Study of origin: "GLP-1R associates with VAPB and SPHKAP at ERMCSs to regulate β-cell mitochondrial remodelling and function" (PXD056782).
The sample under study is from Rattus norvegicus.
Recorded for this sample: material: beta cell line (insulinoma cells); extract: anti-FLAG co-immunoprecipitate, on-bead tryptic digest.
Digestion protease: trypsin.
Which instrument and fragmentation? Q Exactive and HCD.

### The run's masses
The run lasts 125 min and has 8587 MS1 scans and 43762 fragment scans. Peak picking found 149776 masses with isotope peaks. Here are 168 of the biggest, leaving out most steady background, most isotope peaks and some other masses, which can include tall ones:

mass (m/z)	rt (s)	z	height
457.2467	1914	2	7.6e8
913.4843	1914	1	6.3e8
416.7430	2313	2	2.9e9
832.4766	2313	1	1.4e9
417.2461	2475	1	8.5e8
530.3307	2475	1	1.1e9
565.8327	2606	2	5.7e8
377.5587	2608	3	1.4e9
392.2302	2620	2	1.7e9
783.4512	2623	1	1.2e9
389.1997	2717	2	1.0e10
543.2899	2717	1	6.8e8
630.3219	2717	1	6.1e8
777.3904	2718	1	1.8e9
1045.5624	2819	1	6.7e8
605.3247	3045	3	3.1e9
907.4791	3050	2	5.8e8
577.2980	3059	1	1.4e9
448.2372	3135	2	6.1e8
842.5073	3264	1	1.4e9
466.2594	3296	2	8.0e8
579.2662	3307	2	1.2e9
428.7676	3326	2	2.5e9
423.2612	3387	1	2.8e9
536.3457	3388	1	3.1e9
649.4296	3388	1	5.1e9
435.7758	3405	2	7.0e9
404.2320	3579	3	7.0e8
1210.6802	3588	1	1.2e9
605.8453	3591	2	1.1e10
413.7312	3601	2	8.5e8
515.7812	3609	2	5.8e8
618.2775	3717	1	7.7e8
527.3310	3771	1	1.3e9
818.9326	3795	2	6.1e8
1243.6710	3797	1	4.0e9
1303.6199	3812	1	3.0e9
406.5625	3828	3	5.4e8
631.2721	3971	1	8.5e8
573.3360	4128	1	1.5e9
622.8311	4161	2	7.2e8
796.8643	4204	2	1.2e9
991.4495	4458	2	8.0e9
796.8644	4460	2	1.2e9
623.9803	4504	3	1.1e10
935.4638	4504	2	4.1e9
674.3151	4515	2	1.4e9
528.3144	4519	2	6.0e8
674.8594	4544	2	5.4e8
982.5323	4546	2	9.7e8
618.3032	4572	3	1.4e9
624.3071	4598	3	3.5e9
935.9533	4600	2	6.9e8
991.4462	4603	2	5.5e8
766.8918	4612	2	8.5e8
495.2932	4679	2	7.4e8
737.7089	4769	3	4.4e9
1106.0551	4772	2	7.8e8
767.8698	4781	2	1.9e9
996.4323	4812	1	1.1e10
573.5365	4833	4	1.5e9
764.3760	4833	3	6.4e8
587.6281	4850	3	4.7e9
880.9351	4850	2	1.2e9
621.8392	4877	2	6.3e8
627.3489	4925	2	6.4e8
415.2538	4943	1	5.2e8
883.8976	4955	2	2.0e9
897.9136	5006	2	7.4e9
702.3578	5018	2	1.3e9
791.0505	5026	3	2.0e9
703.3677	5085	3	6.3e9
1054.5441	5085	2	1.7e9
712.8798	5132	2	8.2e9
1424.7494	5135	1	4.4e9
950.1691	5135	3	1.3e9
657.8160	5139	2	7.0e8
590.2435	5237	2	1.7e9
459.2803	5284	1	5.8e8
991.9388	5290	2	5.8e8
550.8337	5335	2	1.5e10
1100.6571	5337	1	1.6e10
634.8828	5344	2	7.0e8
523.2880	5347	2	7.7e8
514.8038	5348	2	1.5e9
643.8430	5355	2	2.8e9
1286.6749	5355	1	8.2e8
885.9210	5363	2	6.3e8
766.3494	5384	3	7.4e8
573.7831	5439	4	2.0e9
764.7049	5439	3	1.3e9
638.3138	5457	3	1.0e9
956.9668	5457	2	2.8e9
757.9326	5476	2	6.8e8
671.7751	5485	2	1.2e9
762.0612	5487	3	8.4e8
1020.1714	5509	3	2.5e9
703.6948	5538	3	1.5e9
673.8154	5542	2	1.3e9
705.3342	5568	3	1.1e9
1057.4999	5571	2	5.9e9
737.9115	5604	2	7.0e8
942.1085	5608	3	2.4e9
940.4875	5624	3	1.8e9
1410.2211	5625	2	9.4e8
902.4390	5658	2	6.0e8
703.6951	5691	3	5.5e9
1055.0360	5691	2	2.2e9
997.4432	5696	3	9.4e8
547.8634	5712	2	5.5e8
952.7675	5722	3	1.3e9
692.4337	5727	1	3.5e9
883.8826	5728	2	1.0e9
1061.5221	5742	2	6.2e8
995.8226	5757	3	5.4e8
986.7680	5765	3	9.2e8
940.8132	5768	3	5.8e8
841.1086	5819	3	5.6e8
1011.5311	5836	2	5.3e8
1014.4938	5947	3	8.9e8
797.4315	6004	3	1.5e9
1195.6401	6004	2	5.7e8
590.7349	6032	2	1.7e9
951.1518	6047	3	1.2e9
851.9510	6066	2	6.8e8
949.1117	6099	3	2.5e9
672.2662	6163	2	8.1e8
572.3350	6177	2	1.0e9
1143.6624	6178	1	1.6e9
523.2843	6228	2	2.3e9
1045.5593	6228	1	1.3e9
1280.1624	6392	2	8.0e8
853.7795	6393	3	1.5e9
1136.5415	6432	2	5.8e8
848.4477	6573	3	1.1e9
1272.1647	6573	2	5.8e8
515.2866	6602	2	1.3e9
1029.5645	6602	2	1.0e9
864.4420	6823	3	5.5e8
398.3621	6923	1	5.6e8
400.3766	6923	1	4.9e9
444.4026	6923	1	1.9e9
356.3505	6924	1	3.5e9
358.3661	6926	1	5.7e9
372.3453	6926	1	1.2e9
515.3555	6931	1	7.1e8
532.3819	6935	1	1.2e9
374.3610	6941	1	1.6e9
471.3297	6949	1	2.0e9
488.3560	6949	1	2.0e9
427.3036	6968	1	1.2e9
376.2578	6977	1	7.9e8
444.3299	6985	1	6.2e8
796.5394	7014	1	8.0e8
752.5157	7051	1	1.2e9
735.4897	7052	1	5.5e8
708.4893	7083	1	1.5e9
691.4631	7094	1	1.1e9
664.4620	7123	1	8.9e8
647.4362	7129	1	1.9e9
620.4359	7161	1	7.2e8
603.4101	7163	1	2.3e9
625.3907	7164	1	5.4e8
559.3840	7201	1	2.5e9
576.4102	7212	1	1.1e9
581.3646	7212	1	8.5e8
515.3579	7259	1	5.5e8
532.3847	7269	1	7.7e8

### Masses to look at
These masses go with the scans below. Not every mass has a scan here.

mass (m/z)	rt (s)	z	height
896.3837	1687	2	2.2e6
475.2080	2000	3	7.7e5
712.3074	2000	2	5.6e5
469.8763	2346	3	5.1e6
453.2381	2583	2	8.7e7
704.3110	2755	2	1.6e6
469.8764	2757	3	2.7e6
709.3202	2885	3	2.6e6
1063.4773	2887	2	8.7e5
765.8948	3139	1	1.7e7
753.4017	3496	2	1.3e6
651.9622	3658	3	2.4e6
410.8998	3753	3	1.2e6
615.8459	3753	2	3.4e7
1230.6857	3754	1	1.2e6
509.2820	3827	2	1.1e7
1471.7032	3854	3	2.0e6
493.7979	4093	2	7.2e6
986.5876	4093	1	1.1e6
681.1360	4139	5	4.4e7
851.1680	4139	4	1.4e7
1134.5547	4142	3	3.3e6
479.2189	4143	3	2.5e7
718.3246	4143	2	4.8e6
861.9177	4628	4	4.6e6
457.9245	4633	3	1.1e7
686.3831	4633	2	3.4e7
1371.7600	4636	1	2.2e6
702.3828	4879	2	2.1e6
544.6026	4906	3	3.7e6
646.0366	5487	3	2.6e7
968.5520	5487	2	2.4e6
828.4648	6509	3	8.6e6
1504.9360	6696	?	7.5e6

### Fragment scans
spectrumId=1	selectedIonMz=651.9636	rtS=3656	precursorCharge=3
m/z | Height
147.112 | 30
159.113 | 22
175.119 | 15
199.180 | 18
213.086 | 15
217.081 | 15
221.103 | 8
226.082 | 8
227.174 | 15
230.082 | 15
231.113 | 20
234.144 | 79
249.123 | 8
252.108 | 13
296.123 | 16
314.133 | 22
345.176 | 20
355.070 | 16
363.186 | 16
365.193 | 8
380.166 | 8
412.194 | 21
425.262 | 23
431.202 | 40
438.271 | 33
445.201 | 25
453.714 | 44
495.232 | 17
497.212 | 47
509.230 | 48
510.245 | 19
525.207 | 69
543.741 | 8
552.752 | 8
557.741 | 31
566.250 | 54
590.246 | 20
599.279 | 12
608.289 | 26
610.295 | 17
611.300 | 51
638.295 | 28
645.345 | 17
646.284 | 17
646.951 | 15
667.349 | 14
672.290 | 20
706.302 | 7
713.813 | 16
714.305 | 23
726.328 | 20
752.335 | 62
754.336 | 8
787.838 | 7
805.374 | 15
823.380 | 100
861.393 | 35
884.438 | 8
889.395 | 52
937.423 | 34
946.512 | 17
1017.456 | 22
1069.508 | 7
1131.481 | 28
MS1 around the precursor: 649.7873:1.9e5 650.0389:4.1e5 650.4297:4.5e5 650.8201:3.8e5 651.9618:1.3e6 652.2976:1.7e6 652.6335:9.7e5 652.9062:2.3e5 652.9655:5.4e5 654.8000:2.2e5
Peak annotations: {"y1 +K": 147.112, "y2 +S": 234.144, "y3 +E": 363.186, "y5 +TF": 611.300, "y6 +D": 726.328, "y7 +P": 823.380, "y7++": 412.194, "y8 +N": 937.423, "b4": 525.207, "b5 +L": 638.295, "b6 +N": 752.335, "b7 +H": 889.395, "b7++": 445.201, "b8 +Q": 1017.456, "b8++": 509.230, "b9++ +N": 566.250, "b11++ +PD": 672.290, "y3-H2O": 345.176, "y7-H2O": 805.374, "b9-NH3++": 557.741, "b12-H2O++": 713.813, "b12-NH3++": 714.305, "b13-NH3++": 787.838, "a2": 231.113, "a4": 497.212, "a5": 610.295, "a7": 861.393, "prec-NH3+++": 646.284, "internal-PD": 213.086, "internal-DT": 217.081, "internal-TF": 249.123, "internal-NH": 252.108, "internal-PDT-H2O": 296.123, "internal-PDT": 314.133, "internal-HLN": 365.193, "internal-NHQ": 380.166, "internal-PDTFE": 590.246}
Likeliest peptide: (pyro)-QFEHLNHQNPDTFESK
Posterior probability: 0.99

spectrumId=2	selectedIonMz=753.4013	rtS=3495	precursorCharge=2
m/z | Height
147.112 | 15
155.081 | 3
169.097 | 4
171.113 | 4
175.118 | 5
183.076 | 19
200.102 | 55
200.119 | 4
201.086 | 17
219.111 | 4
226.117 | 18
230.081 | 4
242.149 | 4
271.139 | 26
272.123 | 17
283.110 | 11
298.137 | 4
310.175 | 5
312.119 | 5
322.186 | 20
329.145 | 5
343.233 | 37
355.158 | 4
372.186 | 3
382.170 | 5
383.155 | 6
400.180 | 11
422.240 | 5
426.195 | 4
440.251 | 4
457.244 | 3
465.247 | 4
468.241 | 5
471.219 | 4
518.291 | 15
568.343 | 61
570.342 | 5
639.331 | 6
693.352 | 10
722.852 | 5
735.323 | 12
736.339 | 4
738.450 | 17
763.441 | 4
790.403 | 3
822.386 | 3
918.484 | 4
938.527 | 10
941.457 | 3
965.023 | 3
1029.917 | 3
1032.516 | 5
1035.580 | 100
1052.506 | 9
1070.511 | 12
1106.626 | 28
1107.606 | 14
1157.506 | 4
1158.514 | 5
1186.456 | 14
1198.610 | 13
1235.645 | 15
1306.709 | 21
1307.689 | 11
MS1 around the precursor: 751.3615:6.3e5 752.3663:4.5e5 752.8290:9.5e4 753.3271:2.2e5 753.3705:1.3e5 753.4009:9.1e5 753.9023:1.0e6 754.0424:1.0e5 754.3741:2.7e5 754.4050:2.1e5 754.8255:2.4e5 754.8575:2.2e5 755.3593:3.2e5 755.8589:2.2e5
Peak annotations: {"y1 +K": 147.112, "y3 +PV": 343.233, "y5 +PQ": 568.343, "y7 +GL": 738.450, "y9 +AE": 938.527, "y10 +P": 1035.580, "y10++": 518.291, "y11 +A": 1106.626, "b2 +AQ": 200.102, "b3 +A": 271.139, "b4 +E": 400.180, "b5 +A": 471.219, "b2-NH3": 183.076, "b4-H2O": 382.170, "b4-NH3": 383.155, "a4": 372.186, "internal-AP": 169.097, "internal-GL": 171.113, "internal-AE": 201.086, "internal-PQ": 226.117, "internal-AEA": 272.123, "internal-EAP": 298.137, "internal-QAE": 329.145, "internal-PAEG": 355.158, "internal-PQPV": 422.240, "internal-PAEGL": 468.241}
Likeliest peptide: AQAEAPAEGLPQPVK
Posterior probability: 0.99

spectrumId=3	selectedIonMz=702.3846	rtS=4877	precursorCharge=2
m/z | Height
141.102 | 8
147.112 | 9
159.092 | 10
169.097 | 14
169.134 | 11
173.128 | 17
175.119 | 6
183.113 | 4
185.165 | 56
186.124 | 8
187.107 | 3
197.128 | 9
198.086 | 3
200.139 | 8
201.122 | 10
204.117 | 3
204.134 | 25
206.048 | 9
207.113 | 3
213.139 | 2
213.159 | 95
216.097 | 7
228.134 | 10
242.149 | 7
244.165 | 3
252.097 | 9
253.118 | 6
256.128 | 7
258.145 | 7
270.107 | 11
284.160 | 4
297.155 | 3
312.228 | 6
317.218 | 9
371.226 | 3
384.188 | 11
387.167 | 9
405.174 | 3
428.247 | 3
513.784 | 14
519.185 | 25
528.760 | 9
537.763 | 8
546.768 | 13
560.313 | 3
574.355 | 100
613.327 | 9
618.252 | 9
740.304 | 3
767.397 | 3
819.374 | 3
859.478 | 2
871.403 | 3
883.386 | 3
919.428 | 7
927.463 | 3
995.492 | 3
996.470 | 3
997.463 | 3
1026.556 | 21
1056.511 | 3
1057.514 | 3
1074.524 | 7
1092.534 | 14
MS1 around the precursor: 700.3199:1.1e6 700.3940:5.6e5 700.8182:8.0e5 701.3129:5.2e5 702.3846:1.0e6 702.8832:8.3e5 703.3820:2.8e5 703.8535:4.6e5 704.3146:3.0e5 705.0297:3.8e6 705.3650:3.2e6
Peak annotations: {"y1 +K": 147.112, "y2 +G": 204.134, "y3 +I": 317.218, "y6 +GSL": 574.355, "y11": 1092.534, "y11++": 546.768, "b2 +LV": 213.159, "b3 +V": 312.228, "y2-H2O": 186.124, "y2-NH3": 187.107, "y11-H2O": 1074.524, "y11-H2O++": 537.763, "a2": 185.165, "internal-PA-CO": 141.102, "internal-PA": 169.097, "internal-VP-CO": 169.134, "internal-SL-CO": 173.128, "internal-SL-H2O": 183.113, "internal-VP": 197.128, "internal-SQ-H2O": 198.086, "internal-SL": 201.122, "internal-SQ": 216.097, "internal-PAS": 256.128, "internal-GSL": 258.145, "internal-GSLI": 371.226, "internal-PASQ": 384.188, "internal-PASQC(diox)": 519.185}
Likeliest peptide: LVVPASQC(diox)GSLIGK
Posterior probability: 0.85

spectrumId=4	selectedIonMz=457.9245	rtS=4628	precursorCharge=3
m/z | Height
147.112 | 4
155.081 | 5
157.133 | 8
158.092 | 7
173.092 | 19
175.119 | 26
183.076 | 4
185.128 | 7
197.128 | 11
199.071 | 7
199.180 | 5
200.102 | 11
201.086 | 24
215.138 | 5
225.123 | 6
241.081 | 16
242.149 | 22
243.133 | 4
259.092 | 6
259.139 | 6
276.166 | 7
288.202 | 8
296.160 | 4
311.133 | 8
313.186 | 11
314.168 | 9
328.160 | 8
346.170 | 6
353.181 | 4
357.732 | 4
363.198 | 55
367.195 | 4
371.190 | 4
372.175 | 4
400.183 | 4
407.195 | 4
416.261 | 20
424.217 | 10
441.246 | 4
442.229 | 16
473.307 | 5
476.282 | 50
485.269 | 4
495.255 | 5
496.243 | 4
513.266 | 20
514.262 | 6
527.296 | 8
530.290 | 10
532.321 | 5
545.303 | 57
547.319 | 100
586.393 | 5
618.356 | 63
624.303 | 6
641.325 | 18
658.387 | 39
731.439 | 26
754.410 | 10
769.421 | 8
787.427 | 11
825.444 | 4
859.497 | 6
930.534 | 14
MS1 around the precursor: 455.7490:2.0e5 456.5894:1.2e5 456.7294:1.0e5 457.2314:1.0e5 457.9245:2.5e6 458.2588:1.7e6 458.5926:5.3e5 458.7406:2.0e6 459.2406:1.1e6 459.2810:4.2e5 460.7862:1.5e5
Peak annotations: {"y1 +R": 175.119, "y2 +T": 276.166, "y3 +S": 363.198, "y4 +L": 476.282, "y5 +A": 547.319, "y6 +A": 618.356, "y7 +L": 731.439, "y8 +Q": 859.497, "y9 +A": 930.534, "b2 +AE": 201.086, "b3 +L": 314.168, "b4 +Q": 442.229, "b5 +A": 513.266, "b6 +Q": 641.325, "b7 +L": 754.410, "b8 +A": 825.444, "y1-NH3": 158.092, "y2-NH3": 259.139, "y3-NH3": 346.170, "y5-NH3": 530.290, "b2-H2O": 183.076, "b3-H2O": 296.160, "b4-H2O": 424.217, "b5-H2O": 495.255, "b5-NH3": 496.243, "b6-NH3": 624.303, "a2": 173.092, "a5": 485.269, "internal-LA-CO": 157.133, "internal-LA": 185.128, "internal-QA": 200.102, "internal-EL-CO": 215.138, "internal-EL-H2O": 225.123, "internal-LQ": 242.149, "internal-EL": 243.133, "internal-LQA": 313.186, "internal-QAQ": 328.160, "internal-ELQ-H2O": 353.181, "internal-ELQ": 371.190, "internal-LQAQ": 441.246}
Likeliest peptide: AELQAQLAALSTR
Posterior probability: 0.99

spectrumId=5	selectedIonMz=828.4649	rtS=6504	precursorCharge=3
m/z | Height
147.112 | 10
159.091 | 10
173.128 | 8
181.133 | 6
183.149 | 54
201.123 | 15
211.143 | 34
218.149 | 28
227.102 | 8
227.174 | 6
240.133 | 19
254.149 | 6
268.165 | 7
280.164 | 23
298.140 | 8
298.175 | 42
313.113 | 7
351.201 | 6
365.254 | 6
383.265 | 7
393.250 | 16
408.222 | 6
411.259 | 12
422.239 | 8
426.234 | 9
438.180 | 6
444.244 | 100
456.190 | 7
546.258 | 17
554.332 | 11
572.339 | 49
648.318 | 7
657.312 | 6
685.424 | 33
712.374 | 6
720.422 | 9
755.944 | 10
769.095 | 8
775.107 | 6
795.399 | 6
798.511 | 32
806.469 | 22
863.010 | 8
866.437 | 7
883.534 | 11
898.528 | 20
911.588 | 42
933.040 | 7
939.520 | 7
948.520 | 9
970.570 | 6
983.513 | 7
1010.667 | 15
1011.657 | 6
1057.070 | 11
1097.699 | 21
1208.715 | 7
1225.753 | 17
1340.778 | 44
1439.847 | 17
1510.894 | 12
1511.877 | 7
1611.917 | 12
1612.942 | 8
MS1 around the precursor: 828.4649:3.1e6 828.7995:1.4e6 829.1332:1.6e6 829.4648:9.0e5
Peak annotations: {"y1 +K": 147.112, "y2 +A": 218.149, "y4 +PE": 444.244, "y5 +K": 572.339, "y6 +L": 685.424, "y7 +L": 798.511, "y8 +L": 911.588, "y9 +V": 1010.667, "y10 +S": 1097.699, "y11 +Q": 1225.753, "y12 +D": 1340.778, "y13 +V": 1439.847, "y13++": 720.422, "y14 +A": 1510.894, "y14++": 755.944, "y15 +T": 1611.917, "y15++": 806.469, "y16++ +L": 863.010, "y17++ +A": 898.528, "y2-NH3": 201.123, "y4-H2O": 426.234, "y5-H2O": 554.332, "y11-NH3": 1208.715, "internal-PL-CO": 183.149, "internal-PL": 211.143, "internal-PE": 227.102, "internal-LL": 227.174, "internal-PLS-H2O": 280.164, "internal-PEA": 298.140, "internal-PLS": 298.175, "internal-PLSL": 411.259}
Likeliest peptide: ATPLSLCALTAVDQSVLLLKPEAK with an M+2 precursor
Posterior probability: 0.90

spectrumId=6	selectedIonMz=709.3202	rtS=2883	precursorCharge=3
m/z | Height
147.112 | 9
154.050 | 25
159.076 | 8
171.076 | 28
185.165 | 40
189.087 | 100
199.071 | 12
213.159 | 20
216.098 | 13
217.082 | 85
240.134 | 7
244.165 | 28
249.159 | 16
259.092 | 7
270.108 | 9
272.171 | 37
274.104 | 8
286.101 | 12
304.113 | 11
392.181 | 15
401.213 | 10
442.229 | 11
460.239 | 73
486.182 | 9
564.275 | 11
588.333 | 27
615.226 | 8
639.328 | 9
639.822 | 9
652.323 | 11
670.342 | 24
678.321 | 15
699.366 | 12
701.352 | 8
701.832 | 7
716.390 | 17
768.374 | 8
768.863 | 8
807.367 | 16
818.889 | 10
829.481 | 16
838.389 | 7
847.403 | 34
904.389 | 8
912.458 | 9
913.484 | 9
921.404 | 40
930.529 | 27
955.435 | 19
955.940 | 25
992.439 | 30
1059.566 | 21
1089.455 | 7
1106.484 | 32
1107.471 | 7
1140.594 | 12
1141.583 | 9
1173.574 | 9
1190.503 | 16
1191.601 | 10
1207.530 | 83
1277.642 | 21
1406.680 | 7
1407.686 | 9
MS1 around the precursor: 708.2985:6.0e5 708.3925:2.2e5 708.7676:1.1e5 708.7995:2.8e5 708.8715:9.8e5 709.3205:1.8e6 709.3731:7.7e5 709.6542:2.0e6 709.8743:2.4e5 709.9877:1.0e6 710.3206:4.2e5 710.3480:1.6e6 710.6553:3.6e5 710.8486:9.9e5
Peak annotations: {"y1 +K": 147.112, "y4 +PSE": 460.239, "y5 +K": 588.333, "y6 +Q": 716.390, "y7 +L": 829.481, "y8 +T": 930.529, "y9 +E": 1059.566, "y11 +SM": 1277.642, "y11++": 639.328, "y12 +E": 1406.680, "y13++ +E": 768.374, "y14++ +T": 818.889, "y15++ +G": 847.403, "y17++ +SE": 955.435, "b2 +SE": 217.082, "b3 +S": 304.113, "y4-H2O": 442.229, "y6-NH3": 699.366, "y10-NH3": 1173.574, "y15-H2O++": 838.389, "b2-H2O": 199.071, "b3-H2O": 286.101, "a2": 189.087, "internal-GT": 159.076, "internal-EE": 259.092, "internal-SEG": 274.104, "y17++ isotope": 955.940, "y12 isotope": 1407.686}
Likeliest peptide: SESEGTEESMETLQKPSEK
Posterior probability: 0.99

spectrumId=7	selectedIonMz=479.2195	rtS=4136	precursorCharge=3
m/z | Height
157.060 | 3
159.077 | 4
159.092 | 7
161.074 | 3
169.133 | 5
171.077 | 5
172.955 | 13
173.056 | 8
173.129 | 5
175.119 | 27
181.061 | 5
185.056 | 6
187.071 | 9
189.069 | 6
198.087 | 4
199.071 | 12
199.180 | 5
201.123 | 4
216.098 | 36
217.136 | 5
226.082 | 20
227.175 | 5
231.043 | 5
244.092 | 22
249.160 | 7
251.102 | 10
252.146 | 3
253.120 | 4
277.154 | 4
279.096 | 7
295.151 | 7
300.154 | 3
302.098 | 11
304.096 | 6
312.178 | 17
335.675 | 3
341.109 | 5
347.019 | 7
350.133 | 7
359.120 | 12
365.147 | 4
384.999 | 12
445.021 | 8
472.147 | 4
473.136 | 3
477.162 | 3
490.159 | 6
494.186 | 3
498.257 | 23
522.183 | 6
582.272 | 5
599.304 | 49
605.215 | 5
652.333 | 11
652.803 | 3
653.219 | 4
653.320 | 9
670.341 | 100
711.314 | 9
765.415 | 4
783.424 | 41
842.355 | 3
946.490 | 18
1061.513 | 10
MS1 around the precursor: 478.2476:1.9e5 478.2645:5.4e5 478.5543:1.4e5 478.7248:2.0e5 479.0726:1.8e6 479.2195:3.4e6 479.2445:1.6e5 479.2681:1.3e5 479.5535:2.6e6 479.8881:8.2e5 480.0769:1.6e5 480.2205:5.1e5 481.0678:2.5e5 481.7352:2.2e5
Peak annotations: {"y1 +R": 175.119, "y2 +H": 312.178, "y3 +W": 498.257, "y4 +T": 599.304, "y4++": 300.154, "y5 +A": 670.341, "y5++": 335.675, "y6 +L": 783.424, "y7 +Y": 946.490, "y8 +D": 1061.513, "y11++ +GDA": 652.803, "b2 +MG": 189.069, "b3 +D": 304.096, "b5 +AD": 490.159, "b6 +Y": 653.219, "y2-NH3": 295.151, "y4-NH3": 582.272, "y5-H2O": 652.333, "y5-NH3": 653.320, "y6-H2O": 765.415, "b5-H2O": 472.147, "a2": 161.074, "internal-DA-CO": 159.077, "internal-GD": 173.056, "internal-DA": 187.071, "internal-GDA": 244.092, "internal-YL-CO": 249.160, "internal-DY-CO": 251.102, "internal-YL": 277.154, "internal-DY": 279.096, "internal-DAD": 302.098, "internal-ADY": 350.133, "internal-GDAD": 359.120, "imm W": 159.092}
Likeliest peptide: MGDADYLATWHR
Posterior probability: 0.99

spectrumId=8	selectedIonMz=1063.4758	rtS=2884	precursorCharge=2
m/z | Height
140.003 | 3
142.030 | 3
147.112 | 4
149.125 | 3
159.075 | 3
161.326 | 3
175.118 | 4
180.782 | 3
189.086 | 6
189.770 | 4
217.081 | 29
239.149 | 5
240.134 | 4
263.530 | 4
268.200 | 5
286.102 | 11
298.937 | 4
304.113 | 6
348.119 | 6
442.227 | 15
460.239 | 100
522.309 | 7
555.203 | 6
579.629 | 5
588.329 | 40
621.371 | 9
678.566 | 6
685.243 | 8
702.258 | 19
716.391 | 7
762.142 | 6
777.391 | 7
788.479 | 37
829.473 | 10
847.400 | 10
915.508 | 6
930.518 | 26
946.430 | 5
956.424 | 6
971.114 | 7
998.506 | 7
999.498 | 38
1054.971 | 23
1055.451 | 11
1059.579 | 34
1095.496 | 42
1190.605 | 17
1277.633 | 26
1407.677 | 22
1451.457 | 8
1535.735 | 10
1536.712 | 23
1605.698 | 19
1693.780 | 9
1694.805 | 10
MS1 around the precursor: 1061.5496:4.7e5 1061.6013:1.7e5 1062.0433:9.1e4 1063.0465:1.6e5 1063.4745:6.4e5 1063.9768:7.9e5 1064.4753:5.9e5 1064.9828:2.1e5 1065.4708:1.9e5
The same neutral mass as scan 6, in a different charge state and at about the same time. Shared peaks include that scan's y4, y5, y6, y7, y8, y9, y11 and y15++.
Peak annotations: {"y1 +K": 147.112, "y4 +PSE": 460.239, "y5 +K": 588.329, "y6 +Q": 716.391, "y7 +L": 829.473, "y8 +T": 930.518, "y9 +E": 1059.579, "y10 +M": 1190.605, "y11 +S": 1277.633, "y13 +EE": 1535.735, "y15 +GT": 1693.780, "y15++": 847.400, "b2 +SE": 217.081, "b3 +S": 304.113, "y4-H2O": 442.227, "y17-H2O++": 946.430, "b3-H2O": 286.102, "b7-H2O": 702.258, "a2": 189.086, "prec-NH3++": 1054.971, "internal-GT": 159.075, "internal-ESM": 348.119}
Likeliest peptide: SESEGTEESMETLQKPSEK
Posterior probability: 0.99

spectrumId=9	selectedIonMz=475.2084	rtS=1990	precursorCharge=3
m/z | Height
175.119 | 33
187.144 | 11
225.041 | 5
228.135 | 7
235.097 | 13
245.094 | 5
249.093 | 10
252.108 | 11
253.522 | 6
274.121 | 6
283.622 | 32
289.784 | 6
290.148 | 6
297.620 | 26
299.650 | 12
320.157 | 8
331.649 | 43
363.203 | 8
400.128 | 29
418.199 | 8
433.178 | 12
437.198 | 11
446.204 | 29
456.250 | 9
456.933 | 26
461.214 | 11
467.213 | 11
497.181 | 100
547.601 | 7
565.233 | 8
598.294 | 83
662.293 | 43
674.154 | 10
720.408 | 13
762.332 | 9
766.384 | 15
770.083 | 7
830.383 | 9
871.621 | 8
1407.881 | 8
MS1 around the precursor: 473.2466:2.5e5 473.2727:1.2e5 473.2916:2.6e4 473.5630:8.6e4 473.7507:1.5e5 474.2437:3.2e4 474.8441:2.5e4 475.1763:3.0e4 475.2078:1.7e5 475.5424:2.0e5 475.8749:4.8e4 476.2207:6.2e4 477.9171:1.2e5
Peak annotations: {"y1 +R": 175.119, "y2 +D": 290.148, "y3 +Q": 418.199, "y4 +M(ox)": 565.233, "y5 +P": 662.293, "y5++": 331.649, "y7 +PA": 830.383, "b3 +HM(ox)D": 400.128, "b4 +P": 497.181, "b4++": 249.093, "b5++ +P": 297.620, "y4-H2O++": 274.121, "y5-CH4SO": 598.294, "y5-CH4SO++": 299.650, "y7-CH4SO": 766.384, "internal-PM(ox)": 245.094, "internal-PPPA": 363.203}
Likeliest peptide: HM(ox)DPPPAPM(ox)QDR
Posterior probability: 0.99

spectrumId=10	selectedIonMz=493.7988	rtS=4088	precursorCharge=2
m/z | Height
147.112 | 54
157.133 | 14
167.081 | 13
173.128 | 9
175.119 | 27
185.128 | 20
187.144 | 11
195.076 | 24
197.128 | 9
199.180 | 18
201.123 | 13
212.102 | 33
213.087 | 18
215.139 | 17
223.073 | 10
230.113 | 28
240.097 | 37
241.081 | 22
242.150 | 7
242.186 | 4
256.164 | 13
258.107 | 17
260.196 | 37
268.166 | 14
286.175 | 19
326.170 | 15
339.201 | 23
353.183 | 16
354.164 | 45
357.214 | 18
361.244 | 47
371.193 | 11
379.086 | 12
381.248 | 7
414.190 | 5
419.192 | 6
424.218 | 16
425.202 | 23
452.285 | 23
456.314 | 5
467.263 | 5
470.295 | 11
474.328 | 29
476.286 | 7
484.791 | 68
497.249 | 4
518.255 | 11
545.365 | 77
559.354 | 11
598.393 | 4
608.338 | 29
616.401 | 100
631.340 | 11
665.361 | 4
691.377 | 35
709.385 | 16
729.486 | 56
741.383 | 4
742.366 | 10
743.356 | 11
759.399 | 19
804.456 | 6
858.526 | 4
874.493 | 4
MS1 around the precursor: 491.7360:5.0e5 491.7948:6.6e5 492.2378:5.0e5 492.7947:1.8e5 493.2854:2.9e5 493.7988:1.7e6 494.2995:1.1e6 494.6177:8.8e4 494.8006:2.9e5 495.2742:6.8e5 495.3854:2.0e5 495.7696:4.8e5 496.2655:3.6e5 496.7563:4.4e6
Peak annotations: {"y1 +K": 147.112, "y2 +L": 260.196, "y3 +T": 361.244, "y4 +L": 474.328, "y5 +A": 545.365, "y6 +A": 616.401, "y7 +L": 729.486, "y8 +E": 858.526, "b2 +QE": 258.107, "b3 +L": 371.193, "y2-H2O": 242.186, "y4-H2O": 456.314, "y6-H2O": 598.393, "b2-H2O": 240.097, "b2-NH3": 241.081, "b3-H2O": 353.183, "b3-NH3": 354.164, "b4-H2O": 424.218, "b4-NH3": 425.202, "b6-H2O": 608.338, "b7-H2O": 709.385, "a2": 230.113, "prec-H2O++": 484.791, "internal-LA-CO": 157.133, "internal-LA": 185.128, "internal-LT-CO": 187.144, "internal-LT-H2O": 197.128, "internal-LT": 215.139, "internal-LAA": 256.164, "internal-ALT-H2O": 268.166, "internal-ALT": 286.175, "internal-AALT": 357.214}
Likeliest peptide: QELAALTLK
Posterior probability: 0.99

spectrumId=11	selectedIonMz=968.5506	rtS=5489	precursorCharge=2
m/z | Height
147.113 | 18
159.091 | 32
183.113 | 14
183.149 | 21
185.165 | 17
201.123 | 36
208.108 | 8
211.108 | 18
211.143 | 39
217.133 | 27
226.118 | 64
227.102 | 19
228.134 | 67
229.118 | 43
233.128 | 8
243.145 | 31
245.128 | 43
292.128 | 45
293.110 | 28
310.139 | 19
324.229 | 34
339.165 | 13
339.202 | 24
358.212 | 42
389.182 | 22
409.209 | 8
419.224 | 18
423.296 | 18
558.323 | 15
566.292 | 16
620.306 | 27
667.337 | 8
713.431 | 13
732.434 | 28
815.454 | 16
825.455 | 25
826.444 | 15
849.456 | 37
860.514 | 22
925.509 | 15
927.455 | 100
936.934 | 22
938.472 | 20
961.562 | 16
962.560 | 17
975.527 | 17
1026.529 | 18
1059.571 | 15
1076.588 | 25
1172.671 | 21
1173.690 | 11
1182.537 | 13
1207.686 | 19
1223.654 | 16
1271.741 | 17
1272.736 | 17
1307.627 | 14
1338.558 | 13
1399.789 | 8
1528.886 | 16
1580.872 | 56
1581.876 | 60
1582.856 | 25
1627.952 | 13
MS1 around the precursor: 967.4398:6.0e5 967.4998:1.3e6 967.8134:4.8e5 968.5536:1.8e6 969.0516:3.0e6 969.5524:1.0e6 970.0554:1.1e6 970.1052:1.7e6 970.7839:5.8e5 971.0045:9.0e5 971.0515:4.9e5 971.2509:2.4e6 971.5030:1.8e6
Peak annotations: {"y2 +QY": 310.139, "y3 +V": 409.209, "y6 +PLI": 732.434, "y8 +TK": 961.562, "y10 +FD": 1223.654, "y13 +PFL": 1580.872, "b2 +LN": 228.134, "b6": 713.431, "b7 +F": 860.514, "b8 +D": 975.527, "b9 +T": 1076.588, "y2-H2O": 292.128, "y2-NH3": 293.110, "b2-NH3": 211.108, "b3-NH3": 339.202, "b9-NH3": 1059.571, "internal-PLI": 324.229, "internal-PFL": 358.212, "internal-PLIV": 423.296, "internal-PFLFD": 620.306, "y8 isotope": 962.560, "y13 isotope": 1581.876}
Likeliest peptide: LNKPFLFDTKPLIVQY
Posterior probability: 0.99

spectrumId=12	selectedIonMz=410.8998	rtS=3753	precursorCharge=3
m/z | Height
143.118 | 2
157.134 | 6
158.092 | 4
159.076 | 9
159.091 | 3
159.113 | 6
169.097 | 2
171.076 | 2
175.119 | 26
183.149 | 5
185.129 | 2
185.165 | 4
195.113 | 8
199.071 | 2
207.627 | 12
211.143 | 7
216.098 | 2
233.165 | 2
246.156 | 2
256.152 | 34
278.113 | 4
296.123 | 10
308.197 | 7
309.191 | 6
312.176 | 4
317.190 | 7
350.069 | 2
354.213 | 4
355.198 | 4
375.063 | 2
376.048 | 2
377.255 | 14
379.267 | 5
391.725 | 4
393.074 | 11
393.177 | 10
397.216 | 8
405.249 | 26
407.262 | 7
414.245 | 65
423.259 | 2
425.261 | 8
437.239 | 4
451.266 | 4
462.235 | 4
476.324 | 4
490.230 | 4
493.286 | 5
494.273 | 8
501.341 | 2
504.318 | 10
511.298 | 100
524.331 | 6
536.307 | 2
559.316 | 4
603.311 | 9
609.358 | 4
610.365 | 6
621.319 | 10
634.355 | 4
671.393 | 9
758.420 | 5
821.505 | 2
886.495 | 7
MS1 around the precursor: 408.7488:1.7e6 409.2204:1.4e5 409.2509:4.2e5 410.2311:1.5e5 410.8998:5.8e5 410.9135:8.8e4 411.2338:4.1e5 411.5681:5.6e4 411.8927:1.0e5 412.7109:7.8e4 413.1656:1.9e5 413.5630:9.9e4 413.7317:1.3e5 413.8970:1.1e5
Peak annotations: {"y1 +R": 175.119, "y2 +A": 246.156, "y3 +A": 317.190, "y4 +P": 414.245, "y4++": 207.627, "y5 +P": 511.298, "y5++": 256.152, "y6 +V": 610.365, "b6": 621.319, "y1-NH3": 158.092, "y4-NH3": 397.216, "y5-NH3": 494.273, "b2-H2O": 199.071, "b3-H2O": 296.123, "b4-H2O": 393.177, "b5-H2O": 490.230, "b6-H2O": 603.311, "internal-PA": 169.097, "internal-PL-CO": 183.149, "internal-PP": 195.113, "internal-PL": 211.143, "internal-PPL": 308.197, "internal-PPPL": 405.249, "internal-PPLV": 407.262, "internal-PPPLV": 504.318}
Likeliest peptide: ESPPPLVPPAAR
Posterior probability: 0.99

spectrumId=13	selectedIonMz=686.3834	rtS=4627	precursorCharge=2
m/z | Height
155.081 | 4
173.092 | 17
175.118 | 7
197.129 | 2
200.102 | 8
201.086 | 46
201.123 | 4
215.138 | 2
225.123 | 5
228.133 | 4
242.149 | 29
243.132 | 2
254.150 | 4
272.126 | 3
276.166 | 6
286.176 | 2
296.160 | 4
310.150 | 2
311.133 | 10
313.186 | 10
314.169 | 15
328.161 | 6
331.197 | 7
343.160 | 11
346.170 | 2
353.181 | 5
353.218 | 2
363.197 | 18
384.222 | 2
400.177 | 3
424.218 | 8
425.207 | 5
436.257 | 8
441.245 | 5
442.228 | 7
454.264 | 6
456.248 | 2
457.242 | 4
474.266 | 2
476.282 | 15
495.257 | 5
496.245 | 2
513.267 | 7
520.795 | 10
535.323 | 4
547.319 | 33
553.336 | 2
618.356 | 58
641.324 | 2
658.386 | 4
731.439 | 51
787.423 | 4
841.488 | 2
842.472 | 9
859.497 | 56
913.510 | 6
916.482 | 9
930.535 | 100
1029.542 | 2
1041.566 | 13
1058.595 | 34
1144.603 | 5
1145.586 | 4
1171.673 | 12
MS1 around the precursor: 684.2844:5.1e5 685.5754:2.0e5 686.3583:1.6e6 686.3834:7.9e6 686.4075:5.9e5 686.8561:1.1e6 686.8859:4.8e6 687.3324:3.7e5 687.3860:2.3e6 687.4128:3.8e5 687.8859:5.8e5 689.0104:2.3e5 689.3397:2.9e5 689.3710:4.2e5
The same neutral mass as scan 4, in a different charge state and at about the same time. Recurring here: that scan's y2, y3, y4, y5, y6, y7, y8 and y9.
Peak annotations: {"y1 +R": 175.118, "y2 +T": 276.166, "y3 +S": 363.197, "y4 +L": 476.282, "y5 +A": 547.319, "y6 +A": 618.356, "y7 +L": 731.439, "y8 +Q": 859.497, "y9 +A": 930.535, "y10 +Q": 1058.595, "y11 +L": 1171.673, "b2 +AE": 201.086, "b3 +L": 314.169, "b4 +Q": 442.228, "b5 +A": 513.267, "b6 +Q": 641.324, "y3-NH3": 346.170, "y8-H2O": 841.488, "y8-NH3": 842.472, "y9-NH3": 913.510, "y10-NH3": 1041.566, "y10-H2O++": 520.795, "b3-H2O": 296.160, "b4-H2O": 424.218, "b5-H2O": 495.257, "a2": 173.092, "a3": 286.176, "internal-QA": 200.102, "internal-LS": 201.123, "internal-EL-CO": 215.138, "internal-EL-H2O": 225.123, "internal-LQ": 242.149, "internal-EL": 243.132, "internal-LQA": 313.186, "internal-QAQ": 328.161, "internal-AQLA": 384.222, "internal-LQAQ": 441.245}
Likeliest peptide: AELQAQLAALSTR
Posterior probability: 0.99

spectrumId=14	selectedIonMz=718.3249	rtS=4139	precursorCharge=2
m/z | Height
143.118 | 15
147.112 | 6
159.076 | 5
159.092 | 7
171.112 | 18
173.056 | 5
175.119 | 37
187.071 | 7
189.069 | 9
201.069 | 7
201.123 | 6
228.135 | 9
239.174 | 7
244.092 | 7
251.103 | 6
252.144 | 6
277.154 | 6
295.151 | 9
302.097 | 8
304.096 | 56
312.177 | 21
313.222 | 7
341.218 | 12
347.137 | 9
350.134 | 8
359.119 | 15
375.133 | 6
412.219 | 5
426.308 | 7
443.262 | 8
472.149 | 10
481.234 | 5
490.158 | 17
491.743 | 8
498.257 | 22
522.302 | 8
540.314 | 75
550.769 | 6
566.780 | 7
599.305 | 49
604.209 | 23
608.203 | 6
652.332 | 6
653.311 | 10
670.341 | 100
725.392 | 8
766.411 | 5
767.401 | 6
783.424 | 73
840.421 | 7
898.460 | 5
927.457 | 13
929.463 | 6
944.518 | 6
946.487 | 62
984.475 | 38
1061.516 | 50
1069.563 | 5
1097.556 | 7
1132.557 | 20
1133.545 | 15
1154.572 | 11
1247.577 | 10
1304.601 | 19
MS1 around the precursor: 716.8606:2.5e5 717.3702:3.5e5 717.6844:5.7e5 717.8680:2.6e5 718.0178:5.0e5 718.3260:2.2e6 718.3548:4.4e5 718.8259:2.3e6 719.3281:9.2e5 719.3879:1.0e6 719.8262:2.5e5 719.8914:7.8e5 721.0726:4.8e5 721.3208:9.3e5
Same neutral mass as scan 7, in a different charge state and at about the same time. Recurring here: that scan's y1, y2, y3, y4, y5, y6, y7 and y8.
Peak annotations: {"y1 +R": 175.119, "y2 +H": 312.177, "y3 +W": 498.257, "y4 +T": 599.305, "y5 +A": 670.341, "y6 +L": 783.424, "y7 +Y": 946.487, "y8 +D": 1061.516, "y9 +A": 1132.557, "y9++": 566.780, "y10 +D": 1247.577, "y11 +G": 1304.601, "b2 +MG": 189.069, "b3 +D": 304.096, "b4 +A": 375.133, "b5 +D": 490.158, "y2-NH3": 295.151, "y3-NH3": 481.234, "y5-H2O": 652.332, "y5-NH3": 653.311, "y7-NH3": 929.463, "b5-H2O": 472.149, "a4": 347.137, "internal-DA-CO": 159.076, "internal-GD": 173.056, "internal-DA": 187.071, "internal-GDA": 244.092, "internal-YL": 277.154, "internal-DAD": 302.097, "internal-ADY": 350.134, "internal-GDAD": 359.119, "imm W": 159.092}
Likeliest peptide: MGDADYLATWHR
Posterior probability: 0.99

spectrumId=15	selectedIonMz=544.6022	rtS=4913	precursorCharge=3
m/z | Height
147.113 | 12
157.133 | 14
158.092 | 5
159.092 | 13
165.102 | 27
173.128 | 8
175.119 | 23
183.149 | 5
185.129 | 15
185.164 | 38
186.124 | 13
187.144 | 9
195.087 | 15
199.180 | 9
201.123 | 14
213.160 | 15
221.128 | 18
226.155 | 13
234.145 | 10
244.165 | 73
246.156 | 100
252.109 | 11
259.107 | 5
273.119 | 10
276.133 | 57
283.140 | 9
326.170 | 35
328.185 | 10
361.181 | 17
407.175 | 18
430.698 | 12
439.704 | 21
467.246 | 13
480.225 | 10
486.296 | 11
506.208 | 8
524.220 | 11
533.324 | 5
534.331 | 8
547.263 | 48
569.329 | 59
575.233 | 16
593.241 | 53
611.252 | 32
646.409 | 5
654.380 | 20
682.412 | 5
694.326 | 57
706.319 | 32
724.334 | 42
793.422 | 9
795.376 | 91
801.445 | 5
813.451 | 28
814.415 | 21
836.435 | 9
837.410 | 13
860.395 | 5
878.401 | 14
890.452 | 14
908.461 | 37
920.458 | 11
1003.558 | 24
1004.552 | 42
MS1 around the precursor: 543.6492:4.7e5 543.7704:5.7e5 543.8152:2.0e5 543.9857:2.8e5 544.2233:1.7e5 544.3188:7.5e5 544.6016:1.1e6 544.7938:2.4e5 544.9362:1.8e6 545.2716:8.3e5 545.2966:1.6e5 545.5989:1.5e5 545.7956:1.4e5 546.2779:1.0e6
Peak annotations: {"y1 +R": 175.119, "y2 +A": 246.156, "y3 +D": 361.181, "y4 +W": 547.263, "y5 +F": 694.326, "y6 +T": 795.376, "y7 +L": 908.461, "b2 +GH": 195.087, "b3 +G": 252.109, "b7": 524.220, "b8 +S": 611.252, "b9 +I": 724.334, "y1-NH3": 158.092, "y7-H2O": 890.452, "b7-H2O": 506.208, "b8-H2O": 593.241, "b9-H2O": 706.319, "b11-H2O": 920.458, "internal-SI-CO": 173.128, "internal-SI": 201.123, "internal-AGGS": 273.119, "imm W": 159.092}
Likeliest peptide: GHGAGGSSILTFWDAR
Posterior probability: 0.99

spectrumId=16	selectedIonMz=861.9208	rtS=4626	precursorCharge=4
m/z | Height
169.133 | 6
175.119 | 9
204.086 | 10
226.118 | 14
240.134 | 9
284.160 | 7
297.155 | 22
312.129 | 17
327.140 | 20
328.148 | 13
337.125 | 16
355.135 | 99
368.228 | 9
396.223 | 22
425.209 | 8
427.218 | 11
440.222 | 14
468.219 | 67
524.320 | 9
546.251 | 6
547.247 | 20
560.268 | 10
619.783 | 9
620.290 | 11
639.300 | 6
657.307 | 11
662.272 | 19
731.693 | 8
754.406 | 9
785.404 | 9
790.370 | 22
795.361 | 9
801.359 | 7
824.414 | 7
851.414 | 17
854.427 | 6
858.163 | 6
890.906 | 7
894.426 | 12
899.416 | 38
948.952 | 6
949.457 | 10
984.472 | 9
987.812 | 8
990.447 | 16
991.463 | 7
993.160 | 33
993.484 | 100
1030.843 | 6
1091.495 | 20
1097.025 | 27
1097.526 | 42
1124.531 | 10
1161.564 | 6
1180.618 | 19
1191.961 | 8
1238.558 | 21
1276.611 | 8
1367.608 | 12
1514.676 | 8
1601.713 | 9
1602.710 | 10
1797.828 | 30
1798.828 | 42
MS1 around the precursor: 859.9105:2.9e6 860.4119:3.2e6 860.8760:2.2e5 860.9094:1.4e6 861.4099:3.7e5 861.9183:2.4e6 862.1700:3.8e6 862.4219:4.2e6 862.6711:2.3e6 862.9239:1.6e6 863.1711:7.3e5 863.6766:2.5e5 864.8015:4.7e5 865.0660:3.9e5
Peak annotations: {"y1 +R": 175.119, "y4 +ENE": 547.247, "y5 +D": 662.272, "y6 +K": 790.370, "y8 +EA": 990.447, "y9 +T": 1091.495, "y9++": 546.251, "y10 +F": 1238.558, "y10++": 619.783, "y11 +E": 1367.608, "y12 +F": 1514.676, "y13 +S": 1601.713, "y13++": 801.359, "y15 +PV": 1797.828, "y15++": 899.416, "y16++ +V": 948.952, "y17++ +A": 984.472, "y19++ +PQ": 1097.025, "y19+++": 731.693, "y26+++": 993.160, "y27+++ +L": 1030.843, "b3 +(carb)-SSH": 355.135, "b4 +L": 468.219, "b7 +PTE": 795.361, "b8 +V": 894.426, "b10 +TE": 1124.531, "b15++": 824.414, "y15-NH3++": 890.906, "b3-H2O": 337.125, "a3": 327.140, "a4": 440.222, "internal-PQ": 226.118, "internal-PVS": 284.160, "internal-PQA": 297.155, "internal-PTE": 328.148, "internal-PQAV": 396.223, "internal-PTEV": 427.218, "internal-PVSFE": 560.268, "internal-PTEVTE": 657.307, "y10++ isotope": 620.290, "y16++ isotope": 949.457, "y19++ isotope": 1097.526, "y13 isotope": 1602.710, "y15 isotope": 1798.828}
Likeliest peptide: (carb)-SSHLPTEVTEKPQAVPVSFEFTEAKDENER
Posterior probability: 0.80

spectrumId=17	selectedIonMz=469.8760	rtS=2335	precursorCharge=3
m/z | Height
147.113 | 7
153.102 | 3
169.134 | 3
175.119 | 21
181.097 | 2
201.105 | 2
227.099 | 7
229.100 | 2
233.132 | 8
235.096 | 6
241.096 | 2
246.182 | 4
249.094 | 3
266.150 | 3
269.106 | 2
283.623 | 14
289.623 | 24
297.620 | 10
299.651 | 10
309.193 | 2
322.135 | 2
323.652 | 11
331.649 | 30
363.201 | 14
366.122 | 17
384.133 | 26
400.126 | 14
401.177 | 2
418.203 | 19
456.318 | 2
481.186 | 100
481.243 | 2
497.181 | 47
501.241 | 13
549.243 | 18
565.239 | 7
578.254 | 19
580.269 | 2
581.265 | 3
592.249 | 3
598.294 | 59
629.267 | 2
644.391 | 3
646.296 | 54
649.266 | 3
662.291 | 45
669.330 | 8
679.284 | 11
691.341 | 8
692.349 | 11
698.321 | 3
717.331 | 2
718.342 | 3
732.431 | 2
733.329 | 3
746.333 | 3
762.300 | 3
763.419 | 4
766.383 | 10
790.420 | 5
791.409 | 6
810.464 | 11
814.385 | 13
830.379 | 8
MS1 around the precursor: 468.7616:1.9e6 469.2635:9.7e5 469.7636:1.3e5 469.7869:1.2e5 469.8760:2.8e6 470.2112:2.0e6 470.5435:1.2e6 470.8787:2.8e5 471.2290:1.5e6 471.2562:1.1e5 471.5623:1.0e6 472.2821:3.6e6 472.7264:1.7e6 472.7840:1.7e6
Relative to scan 9, this peptide measures about 16.00 Da lighter. Shared peaks include scan 9's y1, y3, y4, y5, y5++ and y7. Shifted by that mass, divided by the ion's charge: that scan's b3 to 384.133, b4 to 481.186, b4++ to 241.096, b5++ to 289.623.
Peak annotations: {"y1 +R": 175.119, "y3 +QD": 418.203, "y4 +M(ox)": 565.239, "y5 +P": 662.291, "y5++": 331.649, "y6 +A": 733.329, "y7 +P": 830.379, "b2 +HM": 269.106, "b3 +D": 384.133, "b4 +P": 481.186, "b4++": 241.096, "b5++ +P": 289.623, "b7 +PA": 746.333, "y3-NH3": 401.177, "y4-CH4SO": 501.241, "y5-CH4SO": 598.294, "y5-CH4SO++": 299.651, "y6-CH4SO": 669.330, "y7-CH4SO": 766.383, "b3-H2O": 366.122, "internal-PPA": 266.150, "internal-PPPA": 363.201}
Likeliest peptide: HMDPPPAPM(ox)QDR
Posterior probability: 0.98

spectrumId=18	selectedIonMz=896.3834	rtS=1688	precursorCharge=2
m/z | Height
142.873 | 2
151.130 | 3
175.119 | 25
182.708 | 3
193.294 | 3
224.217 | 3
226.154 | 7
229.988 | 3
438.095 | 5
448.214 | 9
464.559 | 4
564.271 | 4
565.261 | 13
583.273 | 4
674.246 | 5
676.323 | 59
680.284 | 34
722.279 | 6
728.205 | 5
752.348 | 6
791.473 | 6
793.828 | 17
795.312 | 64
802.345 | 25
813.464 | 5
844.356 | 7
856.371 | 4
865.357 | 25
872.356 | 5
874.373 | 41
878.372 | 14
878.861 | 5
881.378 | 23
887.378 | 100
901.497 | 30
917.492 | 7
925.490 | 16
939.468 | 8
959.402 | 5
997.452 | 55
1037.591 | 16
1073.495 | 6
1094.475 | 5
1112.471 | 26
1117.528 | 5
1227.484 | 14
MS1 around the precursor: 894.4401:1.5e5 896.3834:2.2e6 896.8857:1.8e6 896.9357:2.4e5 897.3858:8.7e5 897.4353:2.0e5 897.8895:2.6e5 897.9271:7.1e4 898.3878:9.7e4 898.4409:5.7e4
Peak annotations: {"y1 +R": 175.119, "y5": 564.271, "y7 +ST": 752.348, "y10 +SSA": 997.452, "y11 +D": 1112.471, "y15++": 802.345, "b5": 565.261, "b6 +D": 680.284, "b7 +D": 795.312, "y11-H2O": 1094.475, "y15-NH3++": 793.828, "y16-NH3++": 844.356, "prec-H2O++": 887.378, "internal-PK": 226.154}
Likeliest peptide: STPKEDDSSASTSQSSR + a sodium ion in place of a proton (+21.982 Da) (site open)
Posterior probability: 0.40

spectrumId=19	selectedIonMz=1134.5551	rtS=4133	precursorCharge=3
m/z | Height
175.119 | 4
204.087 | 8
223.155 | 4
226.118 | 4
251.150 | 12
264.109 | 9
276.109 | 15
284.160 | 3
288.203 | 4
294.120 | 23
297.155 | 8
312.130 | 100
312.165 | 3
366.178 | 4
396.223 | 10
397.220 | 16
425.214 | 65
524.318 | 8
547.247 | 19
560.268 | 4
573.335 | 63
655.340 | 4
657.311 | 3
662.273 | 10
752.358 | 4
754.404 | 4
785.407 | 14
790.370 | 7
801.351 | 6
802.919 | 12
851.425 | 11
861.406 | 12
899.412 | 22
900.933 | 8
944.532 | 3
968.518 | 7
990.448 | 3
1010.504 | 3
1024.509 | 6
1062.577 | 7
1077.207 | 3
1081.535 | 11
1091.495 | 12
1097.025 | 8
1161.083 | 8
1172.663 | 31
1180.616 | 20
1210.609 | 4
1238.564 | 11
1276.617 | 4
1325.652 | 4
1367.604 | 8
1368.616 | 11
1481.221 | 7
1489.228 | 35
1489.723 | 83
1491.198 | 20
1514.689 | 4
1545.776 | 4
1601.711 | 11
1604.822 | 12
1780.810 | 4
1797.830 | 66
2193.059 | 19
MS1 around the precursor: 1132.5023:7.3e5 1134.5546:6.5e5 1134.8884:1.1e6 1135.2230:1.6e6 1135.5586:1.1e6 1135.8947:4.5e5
Peak annotations: {"y1 +R": 175.119, "y4 +ENE": 547.247, "y5 +D": 662.273, "y6 +K": 790.370, "y7 +A": 861.406, "y8 +E": 990.448, "y9 +T": 1091.495, "y10 +F": 1238.564, "y11 +E": 1367.604, "y12 +F": 1514.689, "y13 +S": 1601.711, "y13++": 801.351, "y15 +PV": 1797.830, "y15++": 899.412, "y19": 2193.059, "y19++": 1097.025, "y20++ +K": 1161.083, "y23++ +VTE": 1325.652, "y26++ +PTE": 1489.228, "y27++ +L": 1545.776, "b3 +SSH": 312.130, "b4 +L": 425.214, "b6++ +PT": 312.165, "b7 +E": 752.358, "b8 +V": 851.425, "b15": 1604.822, "b15++": 802.919, "y15-NH3": 1780.810, "b3-H2O": 294.120, "a4": 397.220, "internal-HL-CO": 223.155, "internal-PQ": 226.118, "internal-HL": 251.150, "internal-PVS": 284.160, "internal-PQA": 297.155, "internal-PQAV": 396.223, "internal-PVSFE": 560.268, "internal-PTEVTE": 657.311, "y11 isotope": 1368.616, "y26++ isotope": 1489.723}
Likeliest peptide: SSHLPTEVTEKPQAVPVSFEFTEAKDENER
Posterior probability: 0.99

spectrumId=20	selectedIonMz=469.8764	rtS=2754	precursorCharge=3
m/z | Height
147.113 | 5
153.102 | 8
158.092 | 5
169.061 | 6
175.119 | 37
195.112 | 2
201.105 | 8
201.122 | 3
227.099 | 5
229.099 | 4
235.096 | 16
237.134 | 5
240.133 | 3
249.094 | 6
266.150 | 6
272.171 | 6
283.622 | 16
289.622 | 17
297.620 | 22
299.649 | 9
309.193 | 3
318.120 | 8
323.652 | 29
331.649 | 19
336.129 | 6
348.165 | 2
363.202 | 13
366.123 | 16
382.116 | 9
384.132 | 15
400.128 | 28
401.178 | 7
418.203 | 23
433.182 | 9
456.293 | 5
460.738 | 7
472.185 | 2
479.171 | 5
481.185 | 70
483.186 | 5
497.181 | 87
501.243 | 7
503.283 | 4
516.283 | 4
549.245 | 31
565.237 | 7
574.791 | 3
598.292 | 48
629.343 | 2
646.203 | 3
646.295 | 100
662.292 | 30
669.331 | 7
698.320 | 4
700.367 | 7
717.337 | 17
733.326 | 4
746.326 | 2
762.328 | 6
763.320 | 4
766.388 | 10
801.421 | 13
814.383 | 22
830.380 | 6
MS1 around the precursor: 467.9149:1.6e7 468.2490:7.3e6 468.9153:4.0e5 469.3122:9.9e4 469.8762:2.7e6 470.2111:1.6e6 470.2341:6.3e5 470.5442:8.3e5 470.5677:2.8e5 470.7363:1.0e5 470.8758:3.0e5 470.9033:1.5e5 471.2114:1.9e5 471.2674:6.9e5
Against scan 9, this peptide measures about 16.00 Da lighter. The peaks in common include scan 9's b3, b4, b4++, b5++, y1 and y3. Shifted by that mass, divided by the ion's charge: scan 9's y4 to 549.245, y5 to 646.295, y5++ to 323.652, y7 to 814.383.
Peak annotations: {"y1 +R": 175.119, "y3 +QD": 418.203, "y4 +M": 549.245, "y5 +P": 646.295, "y5++": 323.652, "y6 +A": 717.337, "y7 +P": 814.383, "b3 +HM(ox)D": 400.128, "b4 +P": 497.181, "b4++": 249.094, "b5++ +P": 297.620, "b7 +PA": 762.328, "y1-NH3": 158.092, "y3-NH3": 401.178, "b3-CH4SO": 336.129, "b3-H2O": 382.116, "b4-CH4SO": 433.182, "b4-H2O": 479.171, "b7-CH4SO": 698.320, "internal-PP": 195.112, "internal-PM-CO": 201.105, "internal-PM": 229.099, "internal-PPA": 266.150, "internal-PPPA": 363.202, "internal-PMQD": 472.185}
Likeliest peptide: HM(ox)DPPPAPMQDR
Posterior probability: 0.98

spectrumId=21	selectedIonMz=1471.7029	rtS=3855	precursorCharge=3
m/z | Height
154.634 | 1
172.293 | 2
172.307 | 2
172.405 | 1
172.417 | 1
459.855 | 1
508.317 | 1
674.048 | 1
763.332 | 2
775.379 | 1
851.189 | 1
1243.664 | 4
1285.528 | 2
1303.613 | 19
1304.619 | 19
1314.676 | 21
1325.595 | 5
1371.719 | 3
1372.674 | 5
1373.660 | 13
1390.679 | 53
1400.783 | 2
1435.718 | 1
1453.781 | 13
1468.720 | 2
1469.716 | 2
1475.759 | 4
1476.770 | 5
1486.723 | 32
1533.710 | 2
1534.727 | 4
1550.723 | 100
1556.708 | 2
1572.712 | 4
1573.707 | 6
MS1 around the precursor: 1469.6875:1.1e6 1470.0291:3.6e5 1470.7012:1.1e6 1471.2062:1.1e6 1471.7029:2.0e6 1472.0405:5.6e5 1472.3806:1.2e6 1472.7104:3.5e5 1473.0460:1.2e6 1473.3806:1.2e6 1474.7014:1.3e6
Peak annotations: none
Likeliest peptide: not identified

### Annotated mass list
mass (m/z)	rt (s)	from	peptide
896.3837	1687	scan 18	STPKEDDSSASTSQSSR with a sodium ion in place of a proton (+21.982 Da) (unlocalised) (only a guess)
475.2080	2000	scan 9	HM(ox)DPPPAPM(ox)QDR
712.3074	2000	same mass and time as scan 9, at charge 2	HM(ox)DPPPAPM(ox)QDR
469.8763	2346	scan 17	HMDPPPAPM(ox)QDR
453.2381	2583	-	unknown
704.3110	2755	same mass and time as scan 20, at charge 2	HM(ox)DPPPAPMQDR
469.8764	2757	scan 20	HM(ox)DPPPAPMQDR
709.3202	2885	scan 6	SESEGTEESMETLQKPSEK
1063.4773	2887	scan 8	SESEGTEESMETLQKPSEK
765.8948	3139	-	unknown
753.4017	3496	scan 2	AQAEAPAEGLPQPVK
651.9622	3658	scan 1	(pyro)-QFEHLNHQNPDTFESK
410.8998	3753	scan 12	ESPPPLVPPAAR
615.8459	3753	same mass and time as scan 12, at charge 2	ESPPPLVPPAAR
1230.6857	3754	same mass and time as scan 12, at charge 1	ESPPPLVPPAAR
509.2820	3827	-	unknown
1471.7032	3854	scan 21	unknown
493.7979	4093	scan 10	QELAALTLK
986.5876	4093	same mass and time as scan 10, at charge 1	QELAALTLK
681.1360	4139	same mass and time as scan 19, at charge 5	SSHLPTEVTEKPQAVPVSFEFTEAKDENER
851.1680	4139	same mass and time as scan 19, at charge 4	SSHLPTEVTEKPQAVPVSFEFTEAKDENER
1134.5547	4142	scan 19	SSHLPTEVTEKPQAVPVSFEFTEAKDENER
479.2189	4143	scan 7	MGDADYLATWHR
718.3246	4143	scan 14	MGDADYLATWHR
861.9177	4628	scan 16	(carb)-SSHLPTEVTEKPQAVPVSFEFTEAKDENER (uncertain)
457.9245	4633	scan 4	AELQAQLAALSTR
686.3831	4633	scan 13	AELQAQLAALSTR
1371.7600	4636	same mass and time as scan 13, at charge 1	AELQAQLAALSTR
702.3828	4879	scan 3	LVVPASQC(diox)GSLIGK
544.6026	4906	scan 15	GHGAGGSSILTFWDAR
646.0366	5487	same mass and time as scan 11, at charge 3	LNKPFLFDTKPLIVQY
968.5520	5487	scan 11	LNKPFLFDTKPLIVQY
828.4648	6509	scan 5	ATPLSLCALTAVDQSVLLLKPEAK with an M+2 precursor
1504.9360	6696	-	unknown